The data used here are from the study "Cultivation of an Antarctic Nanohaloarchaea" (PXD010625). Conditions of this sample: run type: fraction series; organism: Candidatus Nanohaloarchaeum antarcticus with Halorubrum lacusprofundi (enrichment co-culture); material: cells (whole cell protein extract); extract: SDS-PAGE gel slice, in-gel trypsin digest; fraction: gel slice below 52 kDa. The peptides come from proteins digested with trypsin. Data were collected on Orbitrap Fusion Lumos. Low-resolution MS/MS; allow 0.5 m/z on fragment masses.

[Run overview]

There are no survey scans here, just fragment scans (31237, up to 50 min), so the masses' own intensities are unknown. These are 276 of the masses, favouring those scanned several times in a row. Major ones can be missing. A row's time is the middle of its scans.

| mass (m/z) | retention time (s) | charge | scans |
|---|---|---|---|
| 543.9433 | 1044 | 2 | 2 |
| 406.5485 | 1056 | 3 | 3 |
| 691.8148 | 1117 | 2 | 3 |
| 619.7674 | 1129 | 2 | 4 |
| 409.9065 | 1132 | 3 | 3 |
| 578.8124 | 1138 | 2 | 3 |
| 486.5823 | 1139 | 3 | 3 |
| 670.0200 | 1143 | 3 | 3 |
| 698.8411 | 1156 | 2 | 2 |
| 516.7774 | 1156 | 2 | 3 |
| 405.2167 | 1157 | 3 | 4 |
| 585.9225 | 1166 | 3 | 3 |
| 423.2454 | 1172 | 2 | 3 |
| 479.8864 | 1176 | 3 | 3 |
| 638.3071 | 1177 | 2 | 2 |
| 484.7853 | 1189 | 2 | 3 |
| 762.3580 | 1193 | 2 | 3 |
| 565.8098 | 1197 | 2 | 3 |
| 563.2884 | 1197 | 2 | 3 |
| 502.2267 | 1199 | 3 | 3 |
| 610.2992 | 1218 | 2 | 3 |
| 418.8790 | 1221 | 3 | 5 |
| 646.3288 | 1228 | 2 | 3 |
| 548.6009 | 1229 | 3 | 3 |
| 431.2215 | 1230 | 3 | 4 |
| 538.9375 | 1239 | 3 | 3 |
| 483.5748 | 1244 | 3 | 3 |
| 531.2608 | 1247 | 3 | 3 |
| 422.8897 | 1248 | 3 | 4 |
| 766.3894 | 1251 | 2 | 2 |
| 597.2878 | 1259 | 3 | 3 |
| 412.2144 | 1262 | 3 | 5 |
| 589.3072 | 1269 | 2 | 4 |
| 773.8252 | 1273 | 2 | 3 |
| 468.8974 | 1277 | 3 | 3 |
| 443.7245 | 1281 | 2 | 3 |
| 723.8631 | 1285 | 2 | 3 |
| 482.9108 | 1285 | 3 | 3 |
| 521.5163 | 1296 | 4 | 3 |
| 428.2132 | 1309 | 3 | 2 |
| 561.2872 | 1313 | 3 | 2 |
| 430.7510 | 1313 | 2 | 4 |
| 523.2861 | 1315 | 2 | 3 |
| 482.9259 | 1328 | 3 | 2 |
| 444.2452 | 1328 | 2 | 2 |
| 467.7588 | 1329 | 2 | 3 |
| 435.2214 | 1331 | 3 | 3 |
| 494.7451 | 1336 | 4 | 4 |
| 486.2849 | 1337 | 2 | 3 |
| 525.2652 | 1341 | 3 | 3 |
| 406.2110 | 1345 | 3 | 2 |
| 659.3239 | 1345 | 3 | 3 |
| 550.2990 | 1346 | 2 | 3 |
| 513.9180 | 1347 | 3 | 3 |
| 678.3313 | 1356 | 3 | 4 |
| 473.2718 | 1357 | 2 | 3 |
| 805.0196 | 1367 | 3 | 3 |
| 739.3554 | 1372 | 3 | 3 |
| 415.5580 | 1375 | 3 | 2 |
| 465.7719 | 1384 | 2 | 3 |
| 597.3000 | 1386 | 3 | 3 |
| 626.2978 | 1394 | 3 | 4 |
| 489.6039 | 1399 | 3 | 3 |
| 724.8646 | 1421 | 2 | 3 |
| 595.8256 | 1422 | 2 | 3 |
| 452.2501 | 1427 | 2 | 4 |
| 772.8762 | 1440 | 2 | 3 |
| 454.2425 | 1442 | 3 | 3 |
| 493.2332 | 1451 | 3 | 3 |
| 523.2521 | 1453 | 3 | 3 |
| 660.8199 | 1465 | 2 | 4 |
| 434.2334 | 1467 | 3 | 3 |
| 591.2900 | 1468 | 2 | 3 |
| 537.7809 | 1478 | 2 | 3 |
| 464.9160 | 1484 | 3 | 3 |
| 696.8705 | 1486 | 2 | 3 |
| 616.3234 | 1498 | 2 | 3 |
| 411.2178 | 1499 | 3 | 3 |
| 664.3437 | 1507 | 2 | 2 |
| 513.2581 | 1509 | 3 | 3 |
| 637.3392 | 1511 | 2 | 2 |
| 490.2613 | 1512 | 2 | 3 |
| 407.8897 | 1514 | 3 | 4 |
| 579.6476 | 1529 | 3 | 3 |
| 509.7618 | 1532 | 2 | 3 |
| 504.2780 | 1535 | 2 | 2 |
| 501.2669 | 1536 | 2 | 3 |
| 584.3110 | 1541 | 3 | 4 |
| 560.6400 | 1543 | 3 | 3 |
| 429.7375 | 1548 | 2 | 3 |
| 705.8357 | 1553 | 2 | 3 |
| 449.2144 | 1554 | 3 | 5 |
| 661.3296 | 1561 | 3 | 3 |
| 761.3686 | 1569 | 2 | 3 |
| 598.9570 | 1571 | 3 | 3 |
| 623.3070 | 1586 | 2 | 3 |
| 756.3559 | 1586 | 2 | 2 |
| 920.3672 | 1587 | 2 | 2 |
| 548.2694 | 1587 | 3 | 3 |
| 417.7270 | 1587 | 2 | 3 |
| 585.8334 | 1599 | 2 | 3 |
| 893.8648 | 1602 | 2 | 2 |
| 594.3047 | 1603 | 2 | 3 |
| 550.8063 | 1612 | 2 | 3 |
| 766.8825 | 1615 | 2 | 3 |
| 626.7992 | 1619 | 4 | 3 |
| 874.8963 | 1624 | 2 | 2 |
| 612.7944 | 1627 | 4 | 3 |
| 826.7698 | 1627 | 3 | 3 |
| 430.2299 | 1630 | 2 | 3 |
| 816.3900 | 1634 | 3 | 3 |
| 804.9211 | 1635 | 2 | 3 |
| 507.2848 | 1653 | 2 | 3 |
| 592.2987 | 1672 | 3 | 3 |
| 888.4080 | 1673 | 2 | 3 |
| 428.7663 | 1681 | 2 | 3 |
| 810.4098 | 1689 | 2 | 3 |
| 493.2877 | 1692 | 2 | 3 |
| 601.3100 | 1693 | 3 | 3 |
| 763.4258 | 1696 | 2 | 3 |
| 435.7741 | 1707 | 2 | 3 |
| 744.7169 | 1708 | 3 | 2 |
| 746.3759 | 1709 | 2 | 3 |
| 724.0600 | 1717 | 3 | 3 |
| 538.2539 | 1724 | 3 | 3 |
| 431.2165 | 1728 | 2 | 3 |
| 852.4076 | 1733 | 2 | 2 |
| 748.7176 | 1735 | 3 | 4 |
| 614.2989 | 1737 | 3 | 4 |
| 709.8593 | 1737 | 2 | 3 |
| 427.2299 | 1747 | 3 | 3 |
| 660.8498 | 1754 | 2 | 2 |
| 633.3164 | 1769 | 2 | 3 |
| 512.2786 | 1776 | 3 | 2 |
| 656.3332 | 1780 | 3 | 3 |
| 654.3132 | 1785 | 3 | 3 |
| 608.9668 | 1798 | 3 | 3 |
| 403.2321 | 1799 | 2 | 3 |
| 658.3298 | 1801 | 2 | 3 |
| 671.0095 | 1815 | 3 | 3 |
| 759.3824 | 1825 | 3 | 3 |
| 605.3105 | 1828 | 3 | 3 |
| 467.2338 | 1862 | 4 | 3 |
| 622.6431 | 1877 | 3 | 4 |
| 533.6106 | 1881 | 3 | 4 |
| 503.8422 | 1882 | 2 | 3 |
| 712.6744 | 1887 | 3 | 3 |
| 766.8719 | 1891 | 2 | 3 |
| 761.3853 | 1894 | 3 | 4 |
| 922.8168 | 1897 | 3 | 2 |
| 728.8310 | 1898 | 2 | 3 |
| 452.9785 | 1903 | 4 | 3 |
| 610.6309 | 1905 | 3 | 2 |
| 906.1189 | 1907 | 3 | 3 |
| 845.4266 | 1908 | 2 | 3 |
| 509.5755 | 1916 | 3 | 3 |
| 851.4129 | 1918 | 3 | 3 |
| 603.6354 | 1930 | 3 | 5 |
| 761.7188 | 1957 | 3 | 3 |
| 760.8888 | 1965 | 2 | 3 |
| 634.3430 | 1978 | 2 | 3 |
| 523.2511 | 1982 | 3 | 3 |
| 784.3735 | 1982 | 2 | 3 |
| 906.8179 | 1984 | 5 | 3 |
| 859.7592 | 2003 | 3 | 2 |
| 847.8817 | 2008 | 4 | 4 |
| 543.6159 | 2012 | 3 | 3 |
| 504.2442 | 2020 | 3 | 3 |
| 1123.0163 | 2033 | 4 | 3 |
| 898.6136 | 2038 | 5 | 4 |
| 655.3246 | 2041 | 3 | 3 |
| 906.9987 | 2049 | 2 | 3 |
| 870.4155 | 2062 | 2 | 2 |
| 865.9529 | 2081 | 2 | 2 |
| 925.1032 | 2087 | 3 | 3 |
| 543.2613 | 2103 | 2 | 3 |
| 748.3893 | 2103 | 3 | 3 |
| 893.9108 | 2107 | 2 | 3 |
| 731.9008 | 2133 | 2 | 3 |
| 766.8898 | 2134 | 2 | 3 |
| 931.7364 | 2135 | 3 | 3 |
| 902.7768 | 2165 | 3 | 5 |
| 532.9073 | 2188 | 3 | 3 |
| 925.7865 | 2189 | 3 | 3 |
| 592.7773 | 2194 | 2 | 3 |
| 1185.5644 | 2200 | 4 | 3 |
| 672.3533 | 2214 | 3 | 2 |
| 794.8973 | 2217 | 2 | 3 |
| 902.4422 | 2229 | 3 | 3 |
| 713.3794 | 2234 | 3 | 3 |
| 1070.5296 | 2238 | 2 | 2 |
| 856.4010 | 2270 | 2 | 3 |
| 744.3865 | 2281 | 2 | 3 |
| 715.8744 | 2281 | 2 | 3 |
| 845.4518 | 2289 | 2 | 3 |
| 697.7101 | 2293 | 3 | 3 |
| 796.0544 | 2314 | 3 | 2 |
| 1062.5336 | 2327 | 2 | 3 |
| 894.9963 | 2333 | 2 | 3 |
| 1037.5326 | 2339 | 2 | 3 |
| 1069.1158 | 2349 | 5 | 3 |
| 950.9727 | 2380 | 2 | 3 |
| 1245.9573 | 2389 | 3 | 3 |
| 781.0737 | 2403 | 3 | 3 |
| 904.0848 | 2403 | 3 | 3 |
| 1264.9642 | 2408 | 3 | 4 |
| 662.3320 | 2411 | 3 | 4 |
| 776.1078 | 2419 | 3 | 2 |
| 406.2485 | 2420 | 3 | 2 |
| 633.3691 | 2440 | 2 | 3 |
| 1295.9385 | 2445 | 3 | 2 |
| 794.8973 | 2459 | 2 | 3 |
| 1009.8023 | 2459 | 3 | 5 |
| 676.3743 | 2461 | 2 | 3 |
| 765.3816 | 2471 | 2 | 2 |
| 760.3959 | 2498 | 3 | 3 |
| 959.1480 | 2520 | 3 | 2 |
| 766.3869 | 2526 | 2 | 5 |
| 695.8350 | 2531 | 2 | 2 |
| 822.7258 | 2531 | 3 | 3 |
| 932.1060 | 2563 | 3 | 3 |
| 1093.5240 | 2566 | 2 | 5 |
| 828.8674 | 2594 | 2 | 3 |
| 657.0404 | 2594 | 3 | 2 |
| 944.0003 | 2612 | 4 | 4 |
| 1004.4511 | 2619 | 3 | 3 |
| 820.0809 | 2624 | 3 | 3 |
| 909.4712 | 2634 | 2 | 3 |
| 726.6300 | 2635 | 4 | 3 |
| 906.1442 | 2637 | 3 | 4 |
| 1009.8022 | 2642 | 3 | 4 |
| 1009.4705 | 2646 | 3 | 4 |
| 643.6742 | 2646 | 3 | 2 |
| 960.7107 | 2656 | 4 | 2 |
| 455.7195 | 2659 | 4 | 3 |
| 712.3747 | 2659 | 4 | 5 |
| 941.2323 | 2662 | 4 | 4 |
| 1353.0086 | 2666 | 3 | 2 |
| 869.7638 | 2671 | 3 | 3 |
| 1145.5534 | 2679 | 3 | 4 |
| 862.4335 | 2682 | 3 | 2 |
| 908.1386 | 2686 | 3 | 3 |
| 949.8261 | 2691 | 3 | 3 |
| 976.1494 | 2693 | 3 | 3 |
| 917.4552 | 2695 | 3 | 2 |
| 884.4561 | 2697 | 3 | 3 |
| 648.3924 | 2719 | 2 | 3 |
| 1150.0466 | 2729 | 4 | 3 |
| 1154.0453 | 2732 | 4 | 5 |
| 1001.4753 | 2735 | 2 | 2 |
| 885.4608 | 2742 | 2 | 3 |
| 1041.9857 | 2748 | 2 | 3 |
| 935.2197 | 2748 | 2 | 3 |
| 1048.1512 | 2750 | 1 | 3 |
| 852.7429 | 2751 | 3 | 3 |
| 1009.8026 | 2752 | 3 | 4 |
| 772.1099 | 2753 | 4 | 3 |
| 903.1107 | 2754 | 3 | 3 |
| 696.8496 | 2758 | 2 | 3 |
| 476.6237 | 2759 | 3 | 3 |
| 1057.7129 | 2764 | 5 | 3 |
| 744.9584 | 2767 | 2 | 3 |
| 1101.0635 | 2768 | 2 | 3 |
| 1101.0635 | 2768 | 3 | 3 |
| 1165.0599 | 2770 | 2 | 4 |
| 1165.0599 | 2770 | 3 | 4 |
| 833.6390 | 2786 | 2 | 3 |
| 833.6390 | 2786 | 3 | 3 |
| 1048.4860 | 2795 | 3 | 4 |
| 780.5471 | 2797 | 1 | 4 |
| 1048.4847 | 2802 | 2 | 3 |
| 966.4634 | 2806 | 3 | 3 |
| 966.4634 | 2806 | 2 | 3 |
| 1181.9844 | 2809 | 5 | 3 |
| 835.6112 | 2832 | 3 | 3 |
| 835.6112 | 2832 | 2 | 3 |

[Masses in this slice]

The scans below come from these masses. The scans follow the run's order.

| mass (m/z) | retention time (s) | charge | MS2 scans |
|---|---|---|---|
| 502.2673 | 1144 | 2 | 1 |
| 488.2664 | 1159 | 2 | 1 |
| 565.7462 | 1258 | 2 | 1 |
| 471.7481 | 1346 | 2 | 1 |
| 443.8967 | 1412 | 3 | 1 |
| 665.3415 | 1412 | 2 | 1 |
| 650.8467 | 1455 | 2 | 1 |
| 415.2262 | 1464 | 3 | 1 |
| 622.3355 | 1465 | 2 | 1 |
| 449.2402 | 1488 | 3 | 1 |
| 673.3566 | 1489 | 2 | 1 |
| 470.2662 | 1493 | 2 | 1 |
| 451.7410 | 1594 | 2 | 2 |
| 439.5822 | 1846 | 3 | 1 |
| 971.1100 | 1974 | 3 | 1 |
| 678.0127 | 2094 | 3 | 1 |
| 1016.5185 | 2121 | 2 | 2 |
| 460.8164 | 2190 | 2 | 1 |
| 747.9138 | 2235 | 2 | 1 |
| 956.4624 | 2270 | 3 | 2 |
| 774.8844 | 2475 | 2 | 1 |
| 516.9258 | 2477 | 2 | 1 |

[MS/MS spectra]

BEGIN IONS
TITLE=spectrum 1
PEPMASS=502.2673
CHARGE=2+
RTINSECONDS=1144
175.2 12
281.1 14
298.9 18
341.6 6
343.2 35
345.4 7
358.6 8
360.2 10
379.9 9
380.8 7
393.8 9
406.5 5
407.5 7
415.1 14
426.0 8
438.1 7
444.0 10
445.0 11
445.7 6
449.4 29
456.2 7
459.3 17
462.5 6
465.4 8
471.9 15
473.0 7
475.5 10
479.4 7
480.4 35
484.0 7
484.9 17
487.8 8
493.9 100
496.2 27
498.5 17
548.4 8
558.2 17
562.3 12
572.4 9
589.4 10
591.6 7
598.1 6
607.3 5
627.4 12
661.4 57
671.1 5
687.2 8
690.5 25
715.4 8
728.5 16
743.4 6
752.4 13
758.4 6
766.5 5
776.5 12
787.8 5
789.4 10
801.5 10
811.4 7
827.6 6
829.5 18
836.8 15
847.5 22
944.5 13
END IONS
Annotation: 175.2 y1, 343.2 b3, 360.2 y3-NH3, 456.2 b4, 548.4 y5, 627.4 b6, 661.4 y6, 728.5 b7, 758.4 y7-H2O, 776.5 y7, 801.5 a8, 811.4 b8-H2O, 829.5 b8, 847.5 y8
Call: RADIGNTTR 99%

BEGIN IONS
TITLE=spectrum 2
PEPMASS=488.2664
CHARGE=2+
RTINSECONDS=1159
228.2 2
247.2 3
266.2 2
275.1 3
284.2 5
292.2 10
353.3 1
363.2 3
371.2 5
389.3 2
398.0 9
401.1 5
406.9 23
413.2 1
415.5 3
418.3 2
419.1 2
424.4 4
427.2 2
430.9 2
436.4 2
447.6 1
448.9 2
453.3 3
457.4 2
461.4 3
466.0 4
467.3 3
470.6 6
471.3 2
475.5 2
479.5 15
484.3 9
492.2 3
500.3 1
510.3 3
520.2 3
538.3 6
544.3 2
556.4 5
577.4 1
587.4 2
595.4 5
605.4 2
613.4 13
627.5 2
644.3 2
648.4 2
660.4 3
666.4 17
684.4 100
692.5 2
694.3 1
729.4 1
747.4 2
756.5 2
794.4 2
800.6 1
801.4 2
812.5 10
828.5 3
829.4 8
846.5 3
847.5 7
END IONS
Annotation: 275.1 b2-NH3, 284.2 y2, 292.2 b2, 363.2 b3, 371.2 y3, 398.0 y7-H2O++, 406.9 y7++, 467.3 y4-NH3, 479.5 parent-H2O++, 484.3 y4, 587.4 b5-H2O, 595.4 y5-H2O, 613.4 y5, 666.4 y6-H2O, 684.4 y6, 692.5 b6, 794.4 y7-H2O, 801.4 a7, 812.5 y7, 829.4 b7
Call: YKAELSHK 99%

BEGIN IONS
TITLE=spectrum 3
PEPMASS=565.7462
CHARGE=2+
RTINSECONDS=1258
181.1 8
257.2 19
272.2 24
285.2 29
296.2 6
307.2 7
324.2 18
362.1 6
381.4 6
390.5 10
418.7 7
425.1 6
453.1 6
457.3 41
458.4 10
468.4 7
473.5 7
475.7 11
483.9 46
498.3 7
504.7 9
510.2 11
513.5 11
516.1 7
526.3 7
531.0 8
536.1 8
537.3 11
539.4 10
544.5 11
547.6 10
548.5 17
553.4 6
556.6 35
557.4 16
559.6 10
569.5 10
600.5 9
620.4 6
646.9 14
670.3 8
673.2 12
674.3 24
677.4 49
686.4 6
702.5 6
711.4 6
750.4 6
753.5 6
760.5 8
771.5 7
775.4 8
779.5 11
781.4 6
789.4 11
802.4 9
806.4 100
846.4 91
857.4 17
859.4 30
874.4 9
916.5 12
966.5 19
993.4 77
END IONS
Annotation: 257.2 a2, 272.2 y2, 285.2 b2, 324.2 b3-H2O, 457.3 b4, 516.1 a5, 526.3 b5-H2O, 556.6 parent-H2O++, 673.2 b6, 674.3 y6, 771.5 y7-H2O, 789.4 y7, 846.4 y8, 859.4 b8, 993.4 y9
Call: HFGDSEGEPR 99%

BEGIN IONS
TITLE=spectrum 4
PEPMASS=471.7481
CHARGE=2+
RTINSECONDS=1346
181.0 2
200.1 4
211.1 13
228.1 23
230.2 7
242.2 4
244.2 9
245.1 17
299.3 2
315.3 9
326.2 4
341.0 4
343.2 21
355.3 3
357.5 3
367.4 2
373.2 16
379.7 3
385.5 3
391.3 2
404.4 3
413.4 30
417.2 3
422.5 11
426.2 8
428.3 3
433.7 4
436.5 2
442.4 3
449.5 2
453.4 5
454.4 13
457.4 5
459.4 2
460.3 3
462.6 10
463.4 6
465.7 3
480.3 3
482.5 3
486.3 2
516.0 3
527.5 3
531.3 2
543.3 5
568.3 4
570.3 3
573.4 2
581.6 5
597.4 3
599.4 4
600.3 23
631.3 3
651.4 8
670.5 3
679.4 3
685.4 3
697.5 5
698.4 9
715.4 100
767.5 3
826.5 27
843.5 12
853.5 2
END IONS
Annotation: 200.1 a2, 211.1 b2-NH3, 228.1 b2, 245.1 y2, 315.3 a3, 326.2 b3-NH3, 343.2 b3, 373.2 y3, 413.4 y8-H2O++, 422.5 y8++, 457.4 b5, 462.6 parent-H2O++, 486.3 y4, 543.3 y5, 570.3 b6, 600.3 y6, 697.5 y7-H2O, 698.4 b7, 715.4 y7, 767.5 a8, 826.5 y8-NH3, 843.5 y8
Call: VQDGGLKPE 99%

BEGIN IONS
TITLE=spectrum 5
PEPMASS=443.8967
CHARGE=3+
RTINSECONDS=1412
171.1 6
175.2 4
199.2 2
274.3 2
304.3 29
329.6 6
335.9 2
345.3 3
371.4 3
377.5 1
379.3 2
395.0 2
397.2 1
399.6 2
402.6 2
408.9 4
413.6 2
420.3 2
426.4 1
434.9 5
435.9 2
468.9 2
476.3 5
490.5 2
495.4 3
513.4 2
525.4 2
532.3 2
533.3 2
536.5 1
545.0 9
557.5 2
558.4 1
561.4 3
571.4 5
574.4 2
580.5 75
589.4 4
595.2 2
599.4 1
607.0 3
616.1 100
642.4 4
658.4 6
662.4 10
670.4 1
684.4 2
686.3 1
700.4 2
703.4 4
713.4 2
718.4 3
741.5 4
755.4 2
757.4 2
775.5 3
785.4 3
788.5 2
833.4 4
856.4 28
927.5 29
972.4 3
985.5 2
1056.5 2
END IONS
Annotation: 171.1 b2, 175.2 y1, 304.3 y2, 371.4 b7++, 476.3 y4, 495.4 y8++, 545.0 y9++, 580.5 y10++, 589.4 y5, 616.1 y11++, 718.4 y6, 741.5 b7, 833.4 y7
Call: VAAVRDEIGDER 99%

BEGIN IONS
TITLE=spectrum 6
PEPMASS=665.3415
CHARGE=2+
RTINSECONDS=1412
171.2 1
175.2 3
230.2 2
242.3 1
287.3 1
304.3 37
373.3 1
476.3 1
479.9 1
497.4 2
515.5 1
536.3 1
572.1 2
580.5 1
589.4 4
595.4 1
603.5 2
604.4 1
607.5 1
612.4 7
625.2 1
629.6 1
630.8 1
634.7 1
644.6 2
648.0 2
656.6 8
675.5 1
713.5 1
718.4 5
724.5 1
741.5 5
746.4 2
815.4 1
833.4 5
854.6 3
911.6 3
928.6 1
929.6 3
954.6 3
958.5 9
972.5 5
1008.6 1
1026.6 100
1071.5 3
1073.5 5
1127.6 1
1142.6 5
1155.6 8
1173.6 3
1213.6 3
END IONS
The same neutral mass as scan 5, at another charge and at about the same time. Shared peaks include that scan's b7, y1, y2, y4, y5, y6 and y7.
Annotation: 175.2 y1, 304.3 y2, 476.3 y4, 589.4 y5, 612.4 b6, 656.6 parent-H2O++, 718.4 y6, 741.5 b7, 833.4 y7, 854.6 b8, 911.6 b9, 972.5 y8-NH3, 1026.6 b10, 1071.5 y9-NH3, 1142.6 y10-NH3, 1155.6 b11, 1213.6 y11-NH3
Call: VAAVRDEIGDER 99%

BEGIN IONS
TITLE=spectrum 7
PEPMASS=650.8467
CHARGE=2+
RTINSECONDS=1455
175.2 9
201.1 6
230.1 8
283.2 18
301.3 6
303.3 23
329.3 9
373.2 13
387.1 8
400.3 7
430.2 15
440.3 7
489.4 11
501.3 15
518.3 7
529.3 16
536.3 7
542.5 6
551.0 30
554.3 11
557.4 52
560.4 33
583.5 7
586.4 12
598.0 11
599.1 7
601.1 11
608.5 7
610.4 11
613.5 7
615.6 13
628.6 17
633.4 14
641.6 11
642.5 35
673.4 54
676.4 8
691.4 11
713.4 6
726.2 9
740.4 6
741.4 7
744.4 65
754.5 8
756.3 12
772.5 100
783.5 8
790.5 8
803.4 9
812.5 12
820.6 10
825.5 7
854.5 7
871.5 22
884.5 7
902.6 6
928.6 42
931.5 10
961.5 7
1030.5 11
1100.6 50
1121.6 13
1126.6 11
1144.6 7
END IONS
Annotation: 175.2 y1, 201.1 b2, 303.3 y2, 373.2 b3, 400.3 y3-H2O, 430.2 b4, 489.4 y4, 501.3 a5, 529.3 b5, 551.0 y10++, 560.4 y5, 610.4 b6-H2O, 615.6 y11++, 673.4 y6, 713.4 a7, 741.4 b7, 754.5 y7-H2O, 772.5 y7, 812.5 b8, 854.5 y8-NH3, 871.5 y8, 928.6 y9, 1100.6 y10, 1126.6 b11
Call: AED(cam)GVVLAADKR 75%

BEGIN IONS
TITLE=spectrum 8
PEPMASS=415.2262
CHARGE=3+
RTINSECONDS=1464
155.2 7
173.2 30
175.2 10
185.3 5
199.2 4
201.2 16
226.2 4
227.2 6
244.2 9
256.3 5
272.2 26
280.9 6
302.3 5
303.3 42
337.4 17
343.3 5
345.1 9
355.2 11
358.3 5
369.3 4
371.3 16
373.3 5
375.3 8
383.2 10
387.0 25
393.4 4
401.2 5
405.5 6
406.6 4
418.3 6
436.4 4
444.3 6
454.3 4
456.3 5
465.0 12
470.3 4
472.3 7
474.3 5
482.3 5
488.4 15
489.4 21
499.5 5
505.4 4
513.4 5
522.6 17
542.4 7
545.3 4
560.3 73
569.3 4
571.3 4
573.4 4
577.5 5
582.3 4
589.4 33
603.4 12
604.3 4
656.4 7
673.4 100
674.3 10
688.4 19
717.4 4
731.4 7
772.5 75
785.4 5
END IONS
Annotation: 173.2 a2, 175.2 y1, 201.2 b2, 303.3 y2, 337.4 y6++, 355.2 b4-H2O, 373.3 b4, 387.0 y7++, 418.3 y3, 436.4 y8++, 454.3 b5-H2O, 465.0 y9++, 489.4 y4, 522.6 y10++, 542.4 y5-H2O, 560.3 y5, 571.3 b6, 673.4 y6, 674.3 y6 13C, 772.5 y7
Call: AEDGVVLAADKR 99%

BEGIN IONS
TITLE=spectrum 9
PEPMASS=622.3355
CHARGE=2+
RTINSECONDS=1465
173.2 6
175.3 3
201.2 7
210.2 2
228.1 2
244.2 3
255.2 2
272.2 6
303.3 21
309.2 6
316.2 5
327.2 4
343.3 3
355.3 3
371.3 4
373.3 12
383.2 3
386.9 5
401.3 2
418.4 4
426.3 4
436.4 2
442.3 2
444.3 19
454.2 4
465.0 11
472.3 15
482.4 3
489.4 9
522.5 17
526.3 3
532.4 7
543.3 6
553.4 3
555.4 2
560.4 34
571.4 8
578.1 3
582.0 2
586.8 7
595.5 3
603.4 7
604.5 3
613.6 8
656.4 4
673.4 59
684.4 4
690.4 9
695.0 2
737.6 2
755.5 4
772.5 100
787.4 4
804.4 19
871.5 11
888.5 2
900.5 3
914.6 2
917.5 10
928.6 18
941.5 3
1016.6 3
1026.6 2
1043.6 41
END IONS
Same neutral mass as scan 8, in a different charge state and at about the same time. Shared peaks include scan 8's y3, y4, y5, y6, y7, y8++, y9++ and y10++.
Annotation: 173.2 a2, 175.3 y1, 201.2 b2, 303.3 y2, 316.2 b3, 355.3 b4-H2O, 373.3 b4, 401.3 y3-NH3, 418.4 y3, 436.4 y8++, 444.3 a5, 454.2 b5-H2O, 465.0 y9++, 472.3 b5, 489.4 y4, 522.5 y10++, 553.4 b6-H2O, 560.4 y5, 571.4 b6, 673.4 y6, 684.4 b7, 772.5 y7, 871.5 y8, 928.6 y9, 941.5 b10, 1026.6 y10-NH3, 1043.6 y10
Call: AEDGVVLAADKR 99%

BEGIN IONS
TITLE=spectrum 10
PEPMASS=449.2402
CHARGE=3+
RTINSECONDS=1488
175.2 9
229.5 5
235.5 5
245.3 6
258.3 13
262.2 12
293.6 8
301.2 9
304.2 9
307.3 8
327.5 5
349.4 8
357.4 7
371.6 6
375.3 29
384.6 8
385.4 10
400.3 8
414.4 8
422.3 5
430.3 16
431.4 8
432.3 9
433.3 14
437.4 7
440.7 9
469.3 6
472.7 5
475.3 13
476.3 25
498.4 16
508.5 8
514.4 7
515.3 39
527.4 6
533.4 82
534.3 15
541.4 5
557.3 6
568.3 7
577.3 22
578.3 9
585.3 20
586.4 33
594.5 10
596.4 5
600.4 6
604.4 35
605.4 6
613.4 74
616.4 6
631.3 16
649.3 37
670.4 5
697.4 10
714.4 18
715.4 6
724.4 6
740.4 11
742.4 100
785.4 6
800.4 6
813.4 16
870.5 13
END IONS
Annotation: 175.2 y1, 262.2 y2, 307.3 b5++, 375.3 y3, 385.4 b3, 476.3 y4, 498.4 b4, 515.3 y5-H2O, 533.4 y5, 534.3 y5 13C, 577.3 b11-H2O++, 585.3 a5, 586.4 b11++, 596.4 b5-NH3, 604.4 y6, 605.4 y6 13C, 613.4 b5, 724.4 b6-H2O, 742.4 b6, 813.4 b7, 870.5 b8
Call: VRELDEAGTLSR 99%

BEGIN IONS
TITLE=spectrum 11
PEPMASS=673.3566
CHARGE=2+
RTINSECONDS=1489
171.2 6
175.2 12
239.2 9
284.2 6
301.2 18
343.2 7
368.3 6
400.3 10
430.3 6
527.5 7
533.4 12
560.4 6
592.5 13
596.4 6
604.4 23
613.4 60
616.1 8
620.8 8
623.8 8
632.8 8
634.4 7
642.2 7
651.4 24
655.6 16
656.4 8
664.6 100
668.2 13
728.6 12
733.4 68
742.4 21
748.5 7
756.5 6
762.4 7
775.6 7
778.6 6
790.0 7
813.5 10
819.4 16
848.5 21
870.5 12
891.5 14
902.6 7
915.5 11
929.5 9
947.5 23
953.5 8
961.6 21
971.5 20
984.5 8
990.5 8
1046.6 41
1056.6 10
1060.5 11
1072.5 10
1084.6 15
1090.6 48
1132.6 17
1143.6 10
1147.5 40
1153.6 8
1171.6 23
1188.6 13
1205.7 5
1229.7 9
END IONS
The same neutral mass as scan 10, in a different charge state and at about the same time. Shared peaks include that scan's b5, b6, b7, b8, y1, y5 and y6.
Annotation: 175.2 y1, 239.2 b2-NH3, 368.3 b3-NH3, 533.4 y5, 596.4 b5-NH3, 604.4 y6, 613.4 b5, 623.8 y11++, 664.6 parent-H2O++, 733.4 y7, 742.4 b6, 813.5 b7, 848.5 y8, 870.5 b8, 953.5 b9-H2O, 961.6 y9, 971.5 b9, 1056.6 a10, 1072.5 y10-H2O, 1084.6 b10, 1090.6 y10, 1143.6 a11, 1153.6 b11-H2O, 1171.6 b11, 1229.7 y11-NH3
Call: VRELDEAGTLSR 99%

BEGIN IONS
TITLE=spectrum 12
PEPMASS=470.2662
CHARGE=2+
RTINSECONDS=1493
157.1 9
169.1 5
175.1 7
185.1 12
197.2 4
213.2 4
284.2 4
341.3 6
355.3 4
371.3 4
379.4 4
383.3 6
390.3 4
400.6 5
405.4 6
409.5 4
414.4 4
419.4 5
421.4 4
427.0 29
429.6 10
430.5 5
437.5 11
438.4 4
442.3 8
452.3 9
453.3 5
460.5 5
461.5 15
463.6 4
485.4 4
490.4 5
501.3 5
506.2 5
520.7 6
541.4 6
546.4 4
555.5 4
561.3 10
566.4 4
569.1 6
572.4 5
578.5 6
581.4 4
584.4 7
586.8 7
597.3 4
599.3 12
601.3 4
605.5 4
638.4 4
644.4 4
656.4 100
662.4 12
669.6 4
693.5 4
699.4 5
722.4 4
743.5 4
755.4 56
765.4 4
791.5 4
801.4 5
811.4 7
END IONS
Annotation: 157.1 a2 or y1-H2O, 175.1 y1, 185.1 b2, 284.2 b3, 341.3 b4, 427.0 y8++, 452.3 b5-H2O or y4-H2O, 461.5 parent-H2O++, 581.4 y5-H2O, 599.3 y5, 656.4 y6, 755.4 y7, 765.4 b8
Call: SPVGEPVVR 85%

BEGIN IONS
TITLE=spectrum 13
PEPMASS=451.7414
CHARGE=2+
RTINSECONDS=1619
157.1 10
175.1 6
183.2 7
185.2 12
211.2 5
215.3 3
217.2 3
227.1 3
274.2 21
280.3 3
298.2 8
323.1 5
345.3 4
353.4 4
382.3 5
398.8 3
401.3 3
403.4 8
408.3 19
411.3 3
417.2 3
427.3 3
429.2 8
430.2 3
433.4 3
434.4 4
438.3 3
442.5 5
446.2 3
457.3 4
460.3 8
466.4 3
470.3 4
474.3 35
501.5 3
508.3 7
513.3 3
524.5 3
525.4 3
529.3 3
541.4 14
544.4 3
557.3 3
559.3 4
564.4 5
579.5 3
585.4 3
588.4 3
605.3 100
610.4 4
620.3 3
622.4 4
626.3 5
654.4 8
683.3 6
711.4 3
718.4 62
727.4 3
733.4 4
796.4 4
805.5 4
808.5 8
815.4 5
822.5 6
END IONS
Annotation: 157.1 a2 or y1-H2O, 175.1 y1, 185.2 b2, 274.2 y2, 280.3 b3-H2O, 298.2 b3, 403.4 y3, 408.3 y7++, 429.2 b4, 430.2 b4 13C, 457.3 y4-NH3, 474.3 y4, 605.3 y5, 718.4 y6, 815.4 y7
Call: SPIMAEVR 99%

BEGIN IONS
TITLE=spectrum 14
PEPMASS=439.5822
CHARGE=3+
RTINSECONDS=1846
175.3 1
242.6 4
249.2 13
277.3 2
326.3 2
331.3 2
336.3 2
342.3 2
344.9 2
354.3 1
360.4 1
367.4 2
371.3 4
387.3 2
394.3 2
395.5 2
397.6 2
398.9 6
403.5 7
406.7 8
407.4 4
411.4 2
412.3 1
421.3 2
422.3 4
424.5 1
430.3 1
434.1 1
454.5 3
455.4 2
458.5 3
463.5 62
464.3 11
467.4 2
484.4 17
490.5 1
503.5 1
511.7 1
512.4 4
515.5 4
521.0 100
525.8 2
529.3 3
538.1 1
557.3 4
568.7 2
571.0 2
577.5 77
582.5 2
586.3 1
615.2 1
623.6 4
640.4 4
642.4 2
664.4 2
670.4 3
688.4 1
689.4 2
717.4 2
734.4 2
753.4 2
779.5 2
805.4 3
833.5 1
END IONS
Annotation: 249.2 a2, 398.9 y7++, 463.5 y8++, 484.4 y4, 515.5 b9++, 521.0 y9++, 577.5 y10++, 640.4 y6, 734.4 b6
Call: YLDERGVPVRL 99%

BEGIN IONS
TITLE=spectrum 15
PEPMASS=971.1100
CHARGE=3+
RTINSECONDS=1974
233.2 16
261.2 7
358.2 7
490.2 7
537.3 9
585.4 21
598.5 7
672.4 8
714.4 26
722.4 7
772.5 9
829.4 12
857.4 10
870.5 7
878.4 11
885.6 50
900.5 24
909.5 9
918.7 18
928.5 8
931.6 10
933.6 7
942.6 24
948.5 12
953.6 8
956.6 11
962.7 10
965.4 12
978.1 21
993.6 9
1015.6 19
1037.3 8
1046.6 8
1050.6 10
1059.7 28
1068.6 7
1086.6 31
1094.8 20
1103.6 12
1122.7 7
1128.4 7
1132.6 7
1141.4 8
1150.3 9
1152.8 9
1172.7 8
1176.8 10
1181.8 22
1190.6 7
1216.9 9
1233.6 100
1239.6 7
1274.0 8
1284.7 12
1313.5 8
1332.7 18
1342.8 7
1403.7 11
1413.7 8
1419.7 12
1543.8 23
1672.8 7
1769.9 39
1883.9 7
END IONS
Annotation: nothing assigned
Call: unknown

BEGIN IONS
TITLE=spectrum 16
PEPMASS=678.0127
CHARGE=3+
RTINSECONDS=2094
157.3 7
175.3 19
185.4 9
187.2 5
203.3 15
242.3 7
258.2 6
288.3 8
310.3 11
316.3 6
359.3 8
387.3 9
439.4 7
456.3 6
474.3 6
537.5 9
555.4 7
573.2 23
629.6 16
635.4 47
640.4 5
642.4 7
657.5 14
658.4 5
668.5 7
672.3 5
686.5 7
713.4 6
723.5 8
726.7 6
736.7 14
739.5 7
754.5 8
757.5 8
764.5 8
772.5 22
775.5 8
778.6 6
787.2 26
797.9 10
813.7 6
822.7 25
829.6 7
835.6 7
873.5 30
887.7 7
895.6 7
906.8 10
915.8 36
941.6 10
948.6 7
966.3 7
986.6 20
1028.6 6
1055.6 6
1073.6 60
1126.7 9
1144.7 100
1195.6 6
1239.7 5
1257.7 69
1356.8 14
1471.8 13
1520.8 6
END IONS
Annotation: 203.3 b2, 310.3 y2, 439.4 y3, 537.5 y9++, 573.2 y10++, 629.6 y11++, 635.4 y5, 672.3 parent-H2O+++, 736.7 y13++, 754.5 y6-H2O, 757.5 b8-H2O, 772.5 y6, 775.5 b8, 787.2 y14++, 797.9 b16++, 813.7 y15-H2O++, 822.7 y15++, 873.5 y7, 915.8 y17++, 941.6 b10-H2O, 966.3 y18++, 986.6 y8, 1028.6 b11-H2O, 1055.6 y9-H2O, 1073.6 y9, 1126.7 y10-H2O, 1144.7 y10, 1239.7 y11-H2O, 1257.7 y11, 1356.8 y12, 1471.8 y13
Call: TTGEATDVIASLTHPVEYK 99%

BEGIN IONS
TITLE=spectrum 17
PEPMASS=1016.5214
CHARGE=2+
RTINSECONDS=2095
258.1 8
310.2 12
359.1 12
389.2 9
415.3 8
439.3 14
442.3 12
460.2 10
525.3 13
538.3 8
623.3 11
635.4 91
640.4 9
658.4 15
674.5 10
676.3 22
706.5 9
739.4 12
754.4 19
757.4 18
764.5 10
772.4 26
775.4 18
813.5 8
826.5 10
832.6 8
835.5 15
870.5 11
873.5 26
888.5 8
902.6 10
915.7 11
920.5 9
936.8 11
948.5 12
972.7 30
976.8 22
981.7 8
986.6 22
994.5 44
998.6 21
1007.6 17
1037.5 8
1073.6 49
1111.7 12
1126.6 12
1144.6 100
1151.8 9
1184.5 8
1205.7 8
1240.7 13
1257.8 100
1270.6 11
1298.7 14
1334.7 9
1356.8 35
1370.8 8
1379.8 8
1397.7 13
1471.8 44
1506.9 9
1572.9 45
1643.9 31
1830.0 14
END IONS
Same neutral mass as scan 16, in a different charge state and at about the same time. Recurring here: scan 16's y7, y8, y9, y10, y11, y12, y13 and y17++.
Annotation: 310.2 y2, 389.2 b4, 439.3 y3, 442.3 b5-H2O, 460.2 b5, 538.3 y4, 635.4 y5, 658.4 b7-H2O, 676.3 b7, 754.4 y6-H2O, 757.4 b8-H2O, 772.4 y6, 775.4 b8, 813.5 y15-H2O++, 870.5 b9-H2O, 873.5 y7, 888.5 b9, 915.7 y17++, 986.6 y8, 1007.6 parent-H2O++, 1073.6 y9, 1126.6 y10-H2O, 1144.6 y10, 1240.7 y11-NH3, 1257.8 y11, 1356.8 y12, 1379.8 b14-H2O, 1397.7 b14, 1471.8 y13, 1572.9 y14, 1643.9 y15, 1830.0 y17
Call: TTGEATDVIASLTHPVEYK 90%

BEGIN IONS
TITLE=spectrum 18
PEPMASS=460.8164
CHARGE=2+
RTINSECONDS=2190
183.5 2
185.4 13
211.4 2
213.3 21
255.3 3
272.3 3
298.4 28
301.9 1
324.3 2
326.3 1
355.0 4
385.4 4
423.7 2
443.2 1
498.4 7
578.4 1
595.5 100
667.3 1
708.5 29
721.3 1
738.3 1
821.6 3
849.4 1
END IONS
Annotation: 185.4 a2, 213.3 b2, 255.3 y2-NH3, 272.3 y2, 298.4 a3 or y5++, 355.0 y6++, 385.4 y3, 498.4 y4, 595.5 y5, 708.5 y6, 821.6 y7
Call: VIIPLIPR 99%

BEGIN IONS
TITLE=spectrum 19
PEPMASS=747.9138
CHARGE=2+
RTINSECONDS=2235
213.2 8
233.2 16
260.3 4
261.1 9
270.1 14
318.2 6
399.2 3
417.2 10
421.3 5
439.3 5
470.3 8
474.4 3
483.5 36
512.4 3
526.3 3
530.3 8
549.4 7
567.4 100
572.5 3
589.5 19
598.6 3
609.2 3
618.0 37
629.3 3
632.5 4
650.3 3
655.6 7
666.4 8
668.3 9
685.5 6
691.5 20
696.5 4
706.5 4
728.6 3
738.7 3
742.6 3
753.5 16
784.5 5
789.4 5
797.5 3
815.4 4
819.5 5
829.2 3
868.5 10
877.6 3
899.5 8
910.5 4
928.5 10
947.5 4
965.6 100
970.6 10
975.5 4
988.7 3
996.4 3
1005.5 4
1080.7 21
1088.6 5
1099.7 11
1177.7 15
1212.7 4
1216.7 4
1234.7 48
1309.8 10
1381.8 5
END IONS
Annotation: 233.2 a2, 260.3 y2, 261.1 b2, 318.2 b3, 470.3 y4, 483.5 y9++, 512.4 b5-H2O, 530.3 b5, 549.4 y5-H2O, 567.4 y5, 589.5 y11++, 618.0 y12++, 666.4 y6, 691.5 y13++, 753.5 y7, 868.5 y8, 910.5 b9-H2O, 928.5 b9, 965.6 y9, 1080.7 y10, 1177.7 y11, 1216.7 y12-H2O, 1234.7 y12, 1381.8 y13
Call: IFGPDPDSVPPLLK 99%

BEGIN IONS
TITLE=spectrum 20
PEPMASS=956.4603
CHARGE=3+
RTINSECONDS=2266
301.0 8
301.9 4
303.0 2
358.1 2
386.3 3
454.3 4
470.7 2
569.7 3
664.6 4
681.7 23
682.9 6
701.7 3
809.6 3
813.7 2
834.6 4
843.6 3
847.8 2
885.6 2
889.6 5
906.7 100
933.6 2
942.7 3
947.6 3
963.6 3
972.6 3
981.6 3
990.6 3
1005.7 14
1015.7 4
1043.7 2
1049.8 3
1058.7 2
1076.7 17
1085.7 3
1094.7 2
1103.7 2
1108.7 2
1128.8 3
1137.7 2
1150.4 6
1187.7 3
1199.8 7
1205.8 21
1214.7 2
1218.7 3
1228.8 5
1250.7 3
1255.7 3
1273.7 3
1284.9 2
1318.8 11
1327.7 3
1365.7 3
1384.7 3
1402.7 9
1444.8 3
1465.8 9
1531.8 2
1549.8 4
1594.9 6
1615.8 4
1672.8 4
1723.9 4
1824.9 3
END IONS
Annotation: 681.7 y6, 809.6 y7, 813.7 b8, 906.7 y8, 942.7 b9, 963.6 y17++, 972.6 b18-H2O++, 981.6 b18++, 1005.7 y9, 1043.7 b10, 1058.7 y10-H2O, 1076.7 y10, 1187.7 y11-H2O, 1199.8 y21++, 1205.8 y11, 1255.7 b12-H2O, 1273.7 b12, 1284.9 y23++, 1318.8 y12, 1384.7 b13-H2O, 1402.7 b13, 1465.8 y13, 1531.8 b14-H2O, 1549.8 b14, 1594.9 y14, 1723.9 y15, 1824.9 y16
Call: LADLGVDEETTEEFLEAVPQPGHSQR 99%

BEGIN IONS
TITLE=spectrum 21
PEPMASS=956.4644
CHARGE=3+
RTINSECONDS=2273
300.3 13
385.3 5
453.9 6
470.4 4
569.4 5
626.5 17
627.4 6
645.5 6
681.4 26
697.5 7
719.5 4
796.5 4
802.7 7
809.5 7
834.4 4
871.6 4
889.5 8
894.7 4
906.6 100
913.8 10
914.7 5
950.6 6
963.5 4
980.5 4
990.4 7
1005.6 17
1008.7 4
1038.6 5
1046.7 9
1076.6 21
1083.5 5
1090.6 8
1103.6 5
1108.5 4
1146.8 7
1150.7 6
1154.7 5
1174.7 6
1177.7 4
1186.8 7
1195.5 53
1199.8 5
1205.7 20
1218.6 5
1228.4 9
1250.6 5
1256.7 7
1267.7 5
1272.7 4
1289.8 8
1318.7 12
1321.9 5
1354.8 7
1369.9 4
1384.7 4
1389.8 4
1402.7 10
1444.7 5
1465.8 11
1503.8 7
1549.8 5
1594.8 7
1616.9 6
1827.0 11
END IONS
Same precursor as scan 20 and at about the same time. The peaks in common include that scan's y9, y10, y11, y12, y13, y14, y17++ and y21++.
Annotation: 300.3 b3, 385.3 a4, 453.9 y8++, 470.4 b5, 569.4 b6, 681.4 y6, 809.5 y7, 906.6 y8, 963.5 y17++, 1005.6 y9, 1076.6 y10, 1199.8 y21++, 1205.7 y11, 1228.4 y22++, 1318.7 y12, 1384.7 b13-H2O, 1402.7 b13, 1465.8 y13, 1549.8 b14, 1594.8 y14
Call: LADLGVDEETTEEFLEAVPQPGHSQR 99%

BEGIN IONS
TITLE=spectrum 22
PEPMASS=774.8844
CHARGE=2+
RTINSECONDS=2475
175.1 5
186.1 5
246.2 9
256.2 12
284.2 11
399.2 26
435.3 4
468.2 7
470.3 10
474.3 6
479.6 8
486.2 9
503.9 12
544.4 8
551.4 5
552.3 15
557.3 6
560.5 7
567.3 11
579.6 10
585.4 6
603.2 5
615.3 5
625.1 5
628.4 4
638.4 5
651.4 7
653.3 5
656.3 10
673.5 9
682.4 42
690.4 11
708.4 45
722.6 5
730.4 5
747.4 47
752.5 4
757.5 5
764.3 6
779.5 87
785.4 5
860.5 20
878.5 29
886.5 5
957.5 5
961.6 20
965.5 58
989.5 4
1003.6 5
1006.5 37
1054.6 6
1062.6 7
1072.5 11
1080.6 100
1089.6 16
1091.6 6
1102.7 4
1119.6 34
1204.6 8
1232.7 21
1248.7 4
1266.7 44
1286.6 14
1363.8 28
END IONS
Annotation: 175.1 y1, 186.1 b2, 256.2 y2-H2O, 474.3 y9-H2O++, 552.3 y4, 567.3 b5-NH3, 651.4 y5, 653.3 b6-H2O, 673.5 y12-H2O++, 682.4 y12++, 690.4 y6-H2O, 708.4 y6, 730.4 y13-H2O++, 752.5 b7-H2O, 779.5 y7, 878.5 y8, 965.5 y9, 1062.6 y10-H2O, 1080.6 y10, 1248.7 y11-H2O, 1266.7 y11, 1363.8 y12
Call: ANPWDSVAGVFMVR 99%

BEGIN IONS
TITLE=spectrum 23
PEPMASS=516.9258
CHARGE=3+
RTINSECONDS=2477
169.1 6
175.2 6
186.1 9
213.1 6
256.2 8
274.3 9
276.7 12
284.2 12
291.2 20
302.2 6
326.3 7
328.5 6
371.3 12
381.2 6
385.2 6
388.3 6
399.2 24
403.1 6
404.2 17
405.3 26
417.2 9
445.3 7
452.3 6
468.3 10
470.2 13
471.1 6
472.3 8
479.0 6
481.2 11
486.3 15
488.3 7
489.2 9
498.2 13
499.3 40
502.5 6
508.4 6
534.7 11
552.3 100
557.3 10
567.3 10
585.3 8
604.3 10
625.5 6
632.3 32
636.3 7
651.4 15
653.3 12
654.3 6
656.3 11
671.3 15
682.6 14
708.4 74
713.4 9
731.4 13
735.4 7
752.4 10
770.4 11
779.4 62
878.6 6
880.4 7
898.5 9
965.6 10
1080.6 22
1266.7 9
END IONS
The same neutral mass as scan 22, at another charge and at about the same time. Shared peaks include scan 22's y5, y6, y7, y8, y9, y10, y11 and y12++.
Annotation: 169.1 b2-NH3, 175.2 y1, 186.1 b2, 256.2 y2-H2O, 274.3 y2, 276.7 y4++, 326.3 y5++, 381.2 y7-H2O++, 388.3 y3-NH3, 405.3 y3, 499.3 b10++, 552.3 y4, 567.3 b5-NH3, 651.4 y5, 653.3 b6-H2O, 671.3 b6, 682.6 y12++, 708.4 y6, 752.4 b7-H2O, 770.4 b7, 779.4 y7, 878.6 y8, 880.4 b9-H2O, 898.5 b9, 965.6 y9, 1080.6 y10, 1266.7 y11
Call: ANPWDSVAGVFMVR 99%

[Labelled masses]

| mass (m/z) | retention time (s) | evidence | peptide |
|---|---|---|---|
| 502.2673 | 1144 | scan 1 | RADIGNTTR |
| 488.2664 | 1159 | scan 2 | YKAELSHK |
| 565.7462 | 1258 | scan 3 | HFGDSEGEPR |
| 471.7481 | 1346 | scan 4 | VQDGGLKPE |
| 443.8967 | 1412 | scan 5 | VAAVRDEIGDER |
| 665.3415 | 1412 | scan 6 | VAAVRDEIGDER |
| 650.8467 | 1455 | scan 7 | AED(cam)GVVLAADKR (uncertain) |
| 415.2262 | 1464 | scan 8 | AEDGVVLAADKR |
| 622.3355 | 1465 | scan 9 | AEDGVVLAADKR |
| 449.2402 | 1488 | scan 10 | VRELDEAGTLSR |
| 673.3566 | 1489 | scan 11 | VRELDEAGTLSR |
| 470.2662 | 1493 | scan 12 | SPVGEPVVR |
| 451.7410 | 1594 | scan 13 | SPIMAEVR |
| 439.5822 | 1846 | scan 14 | YLDERGVPVRL |
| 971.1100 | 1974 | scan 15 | unlabelled |
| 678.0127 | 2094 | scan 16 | TTGEATDVIASLTHPVEYK |
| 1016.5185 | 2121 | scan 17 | TTGEATDVIASLTHPVEYK |
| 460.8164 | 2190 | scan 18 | VIIPLIPR |
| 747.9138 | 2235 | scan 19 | IFGPDPDSVPPLLK |
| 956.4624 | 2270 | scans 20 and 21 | LADLGVDEETTEEFLEAVPQPGHSQR |
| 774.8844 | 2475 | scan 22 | ANPWDSVAGVFMVR |
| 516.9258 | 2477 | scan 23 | ANPWDSVAGVFMVR |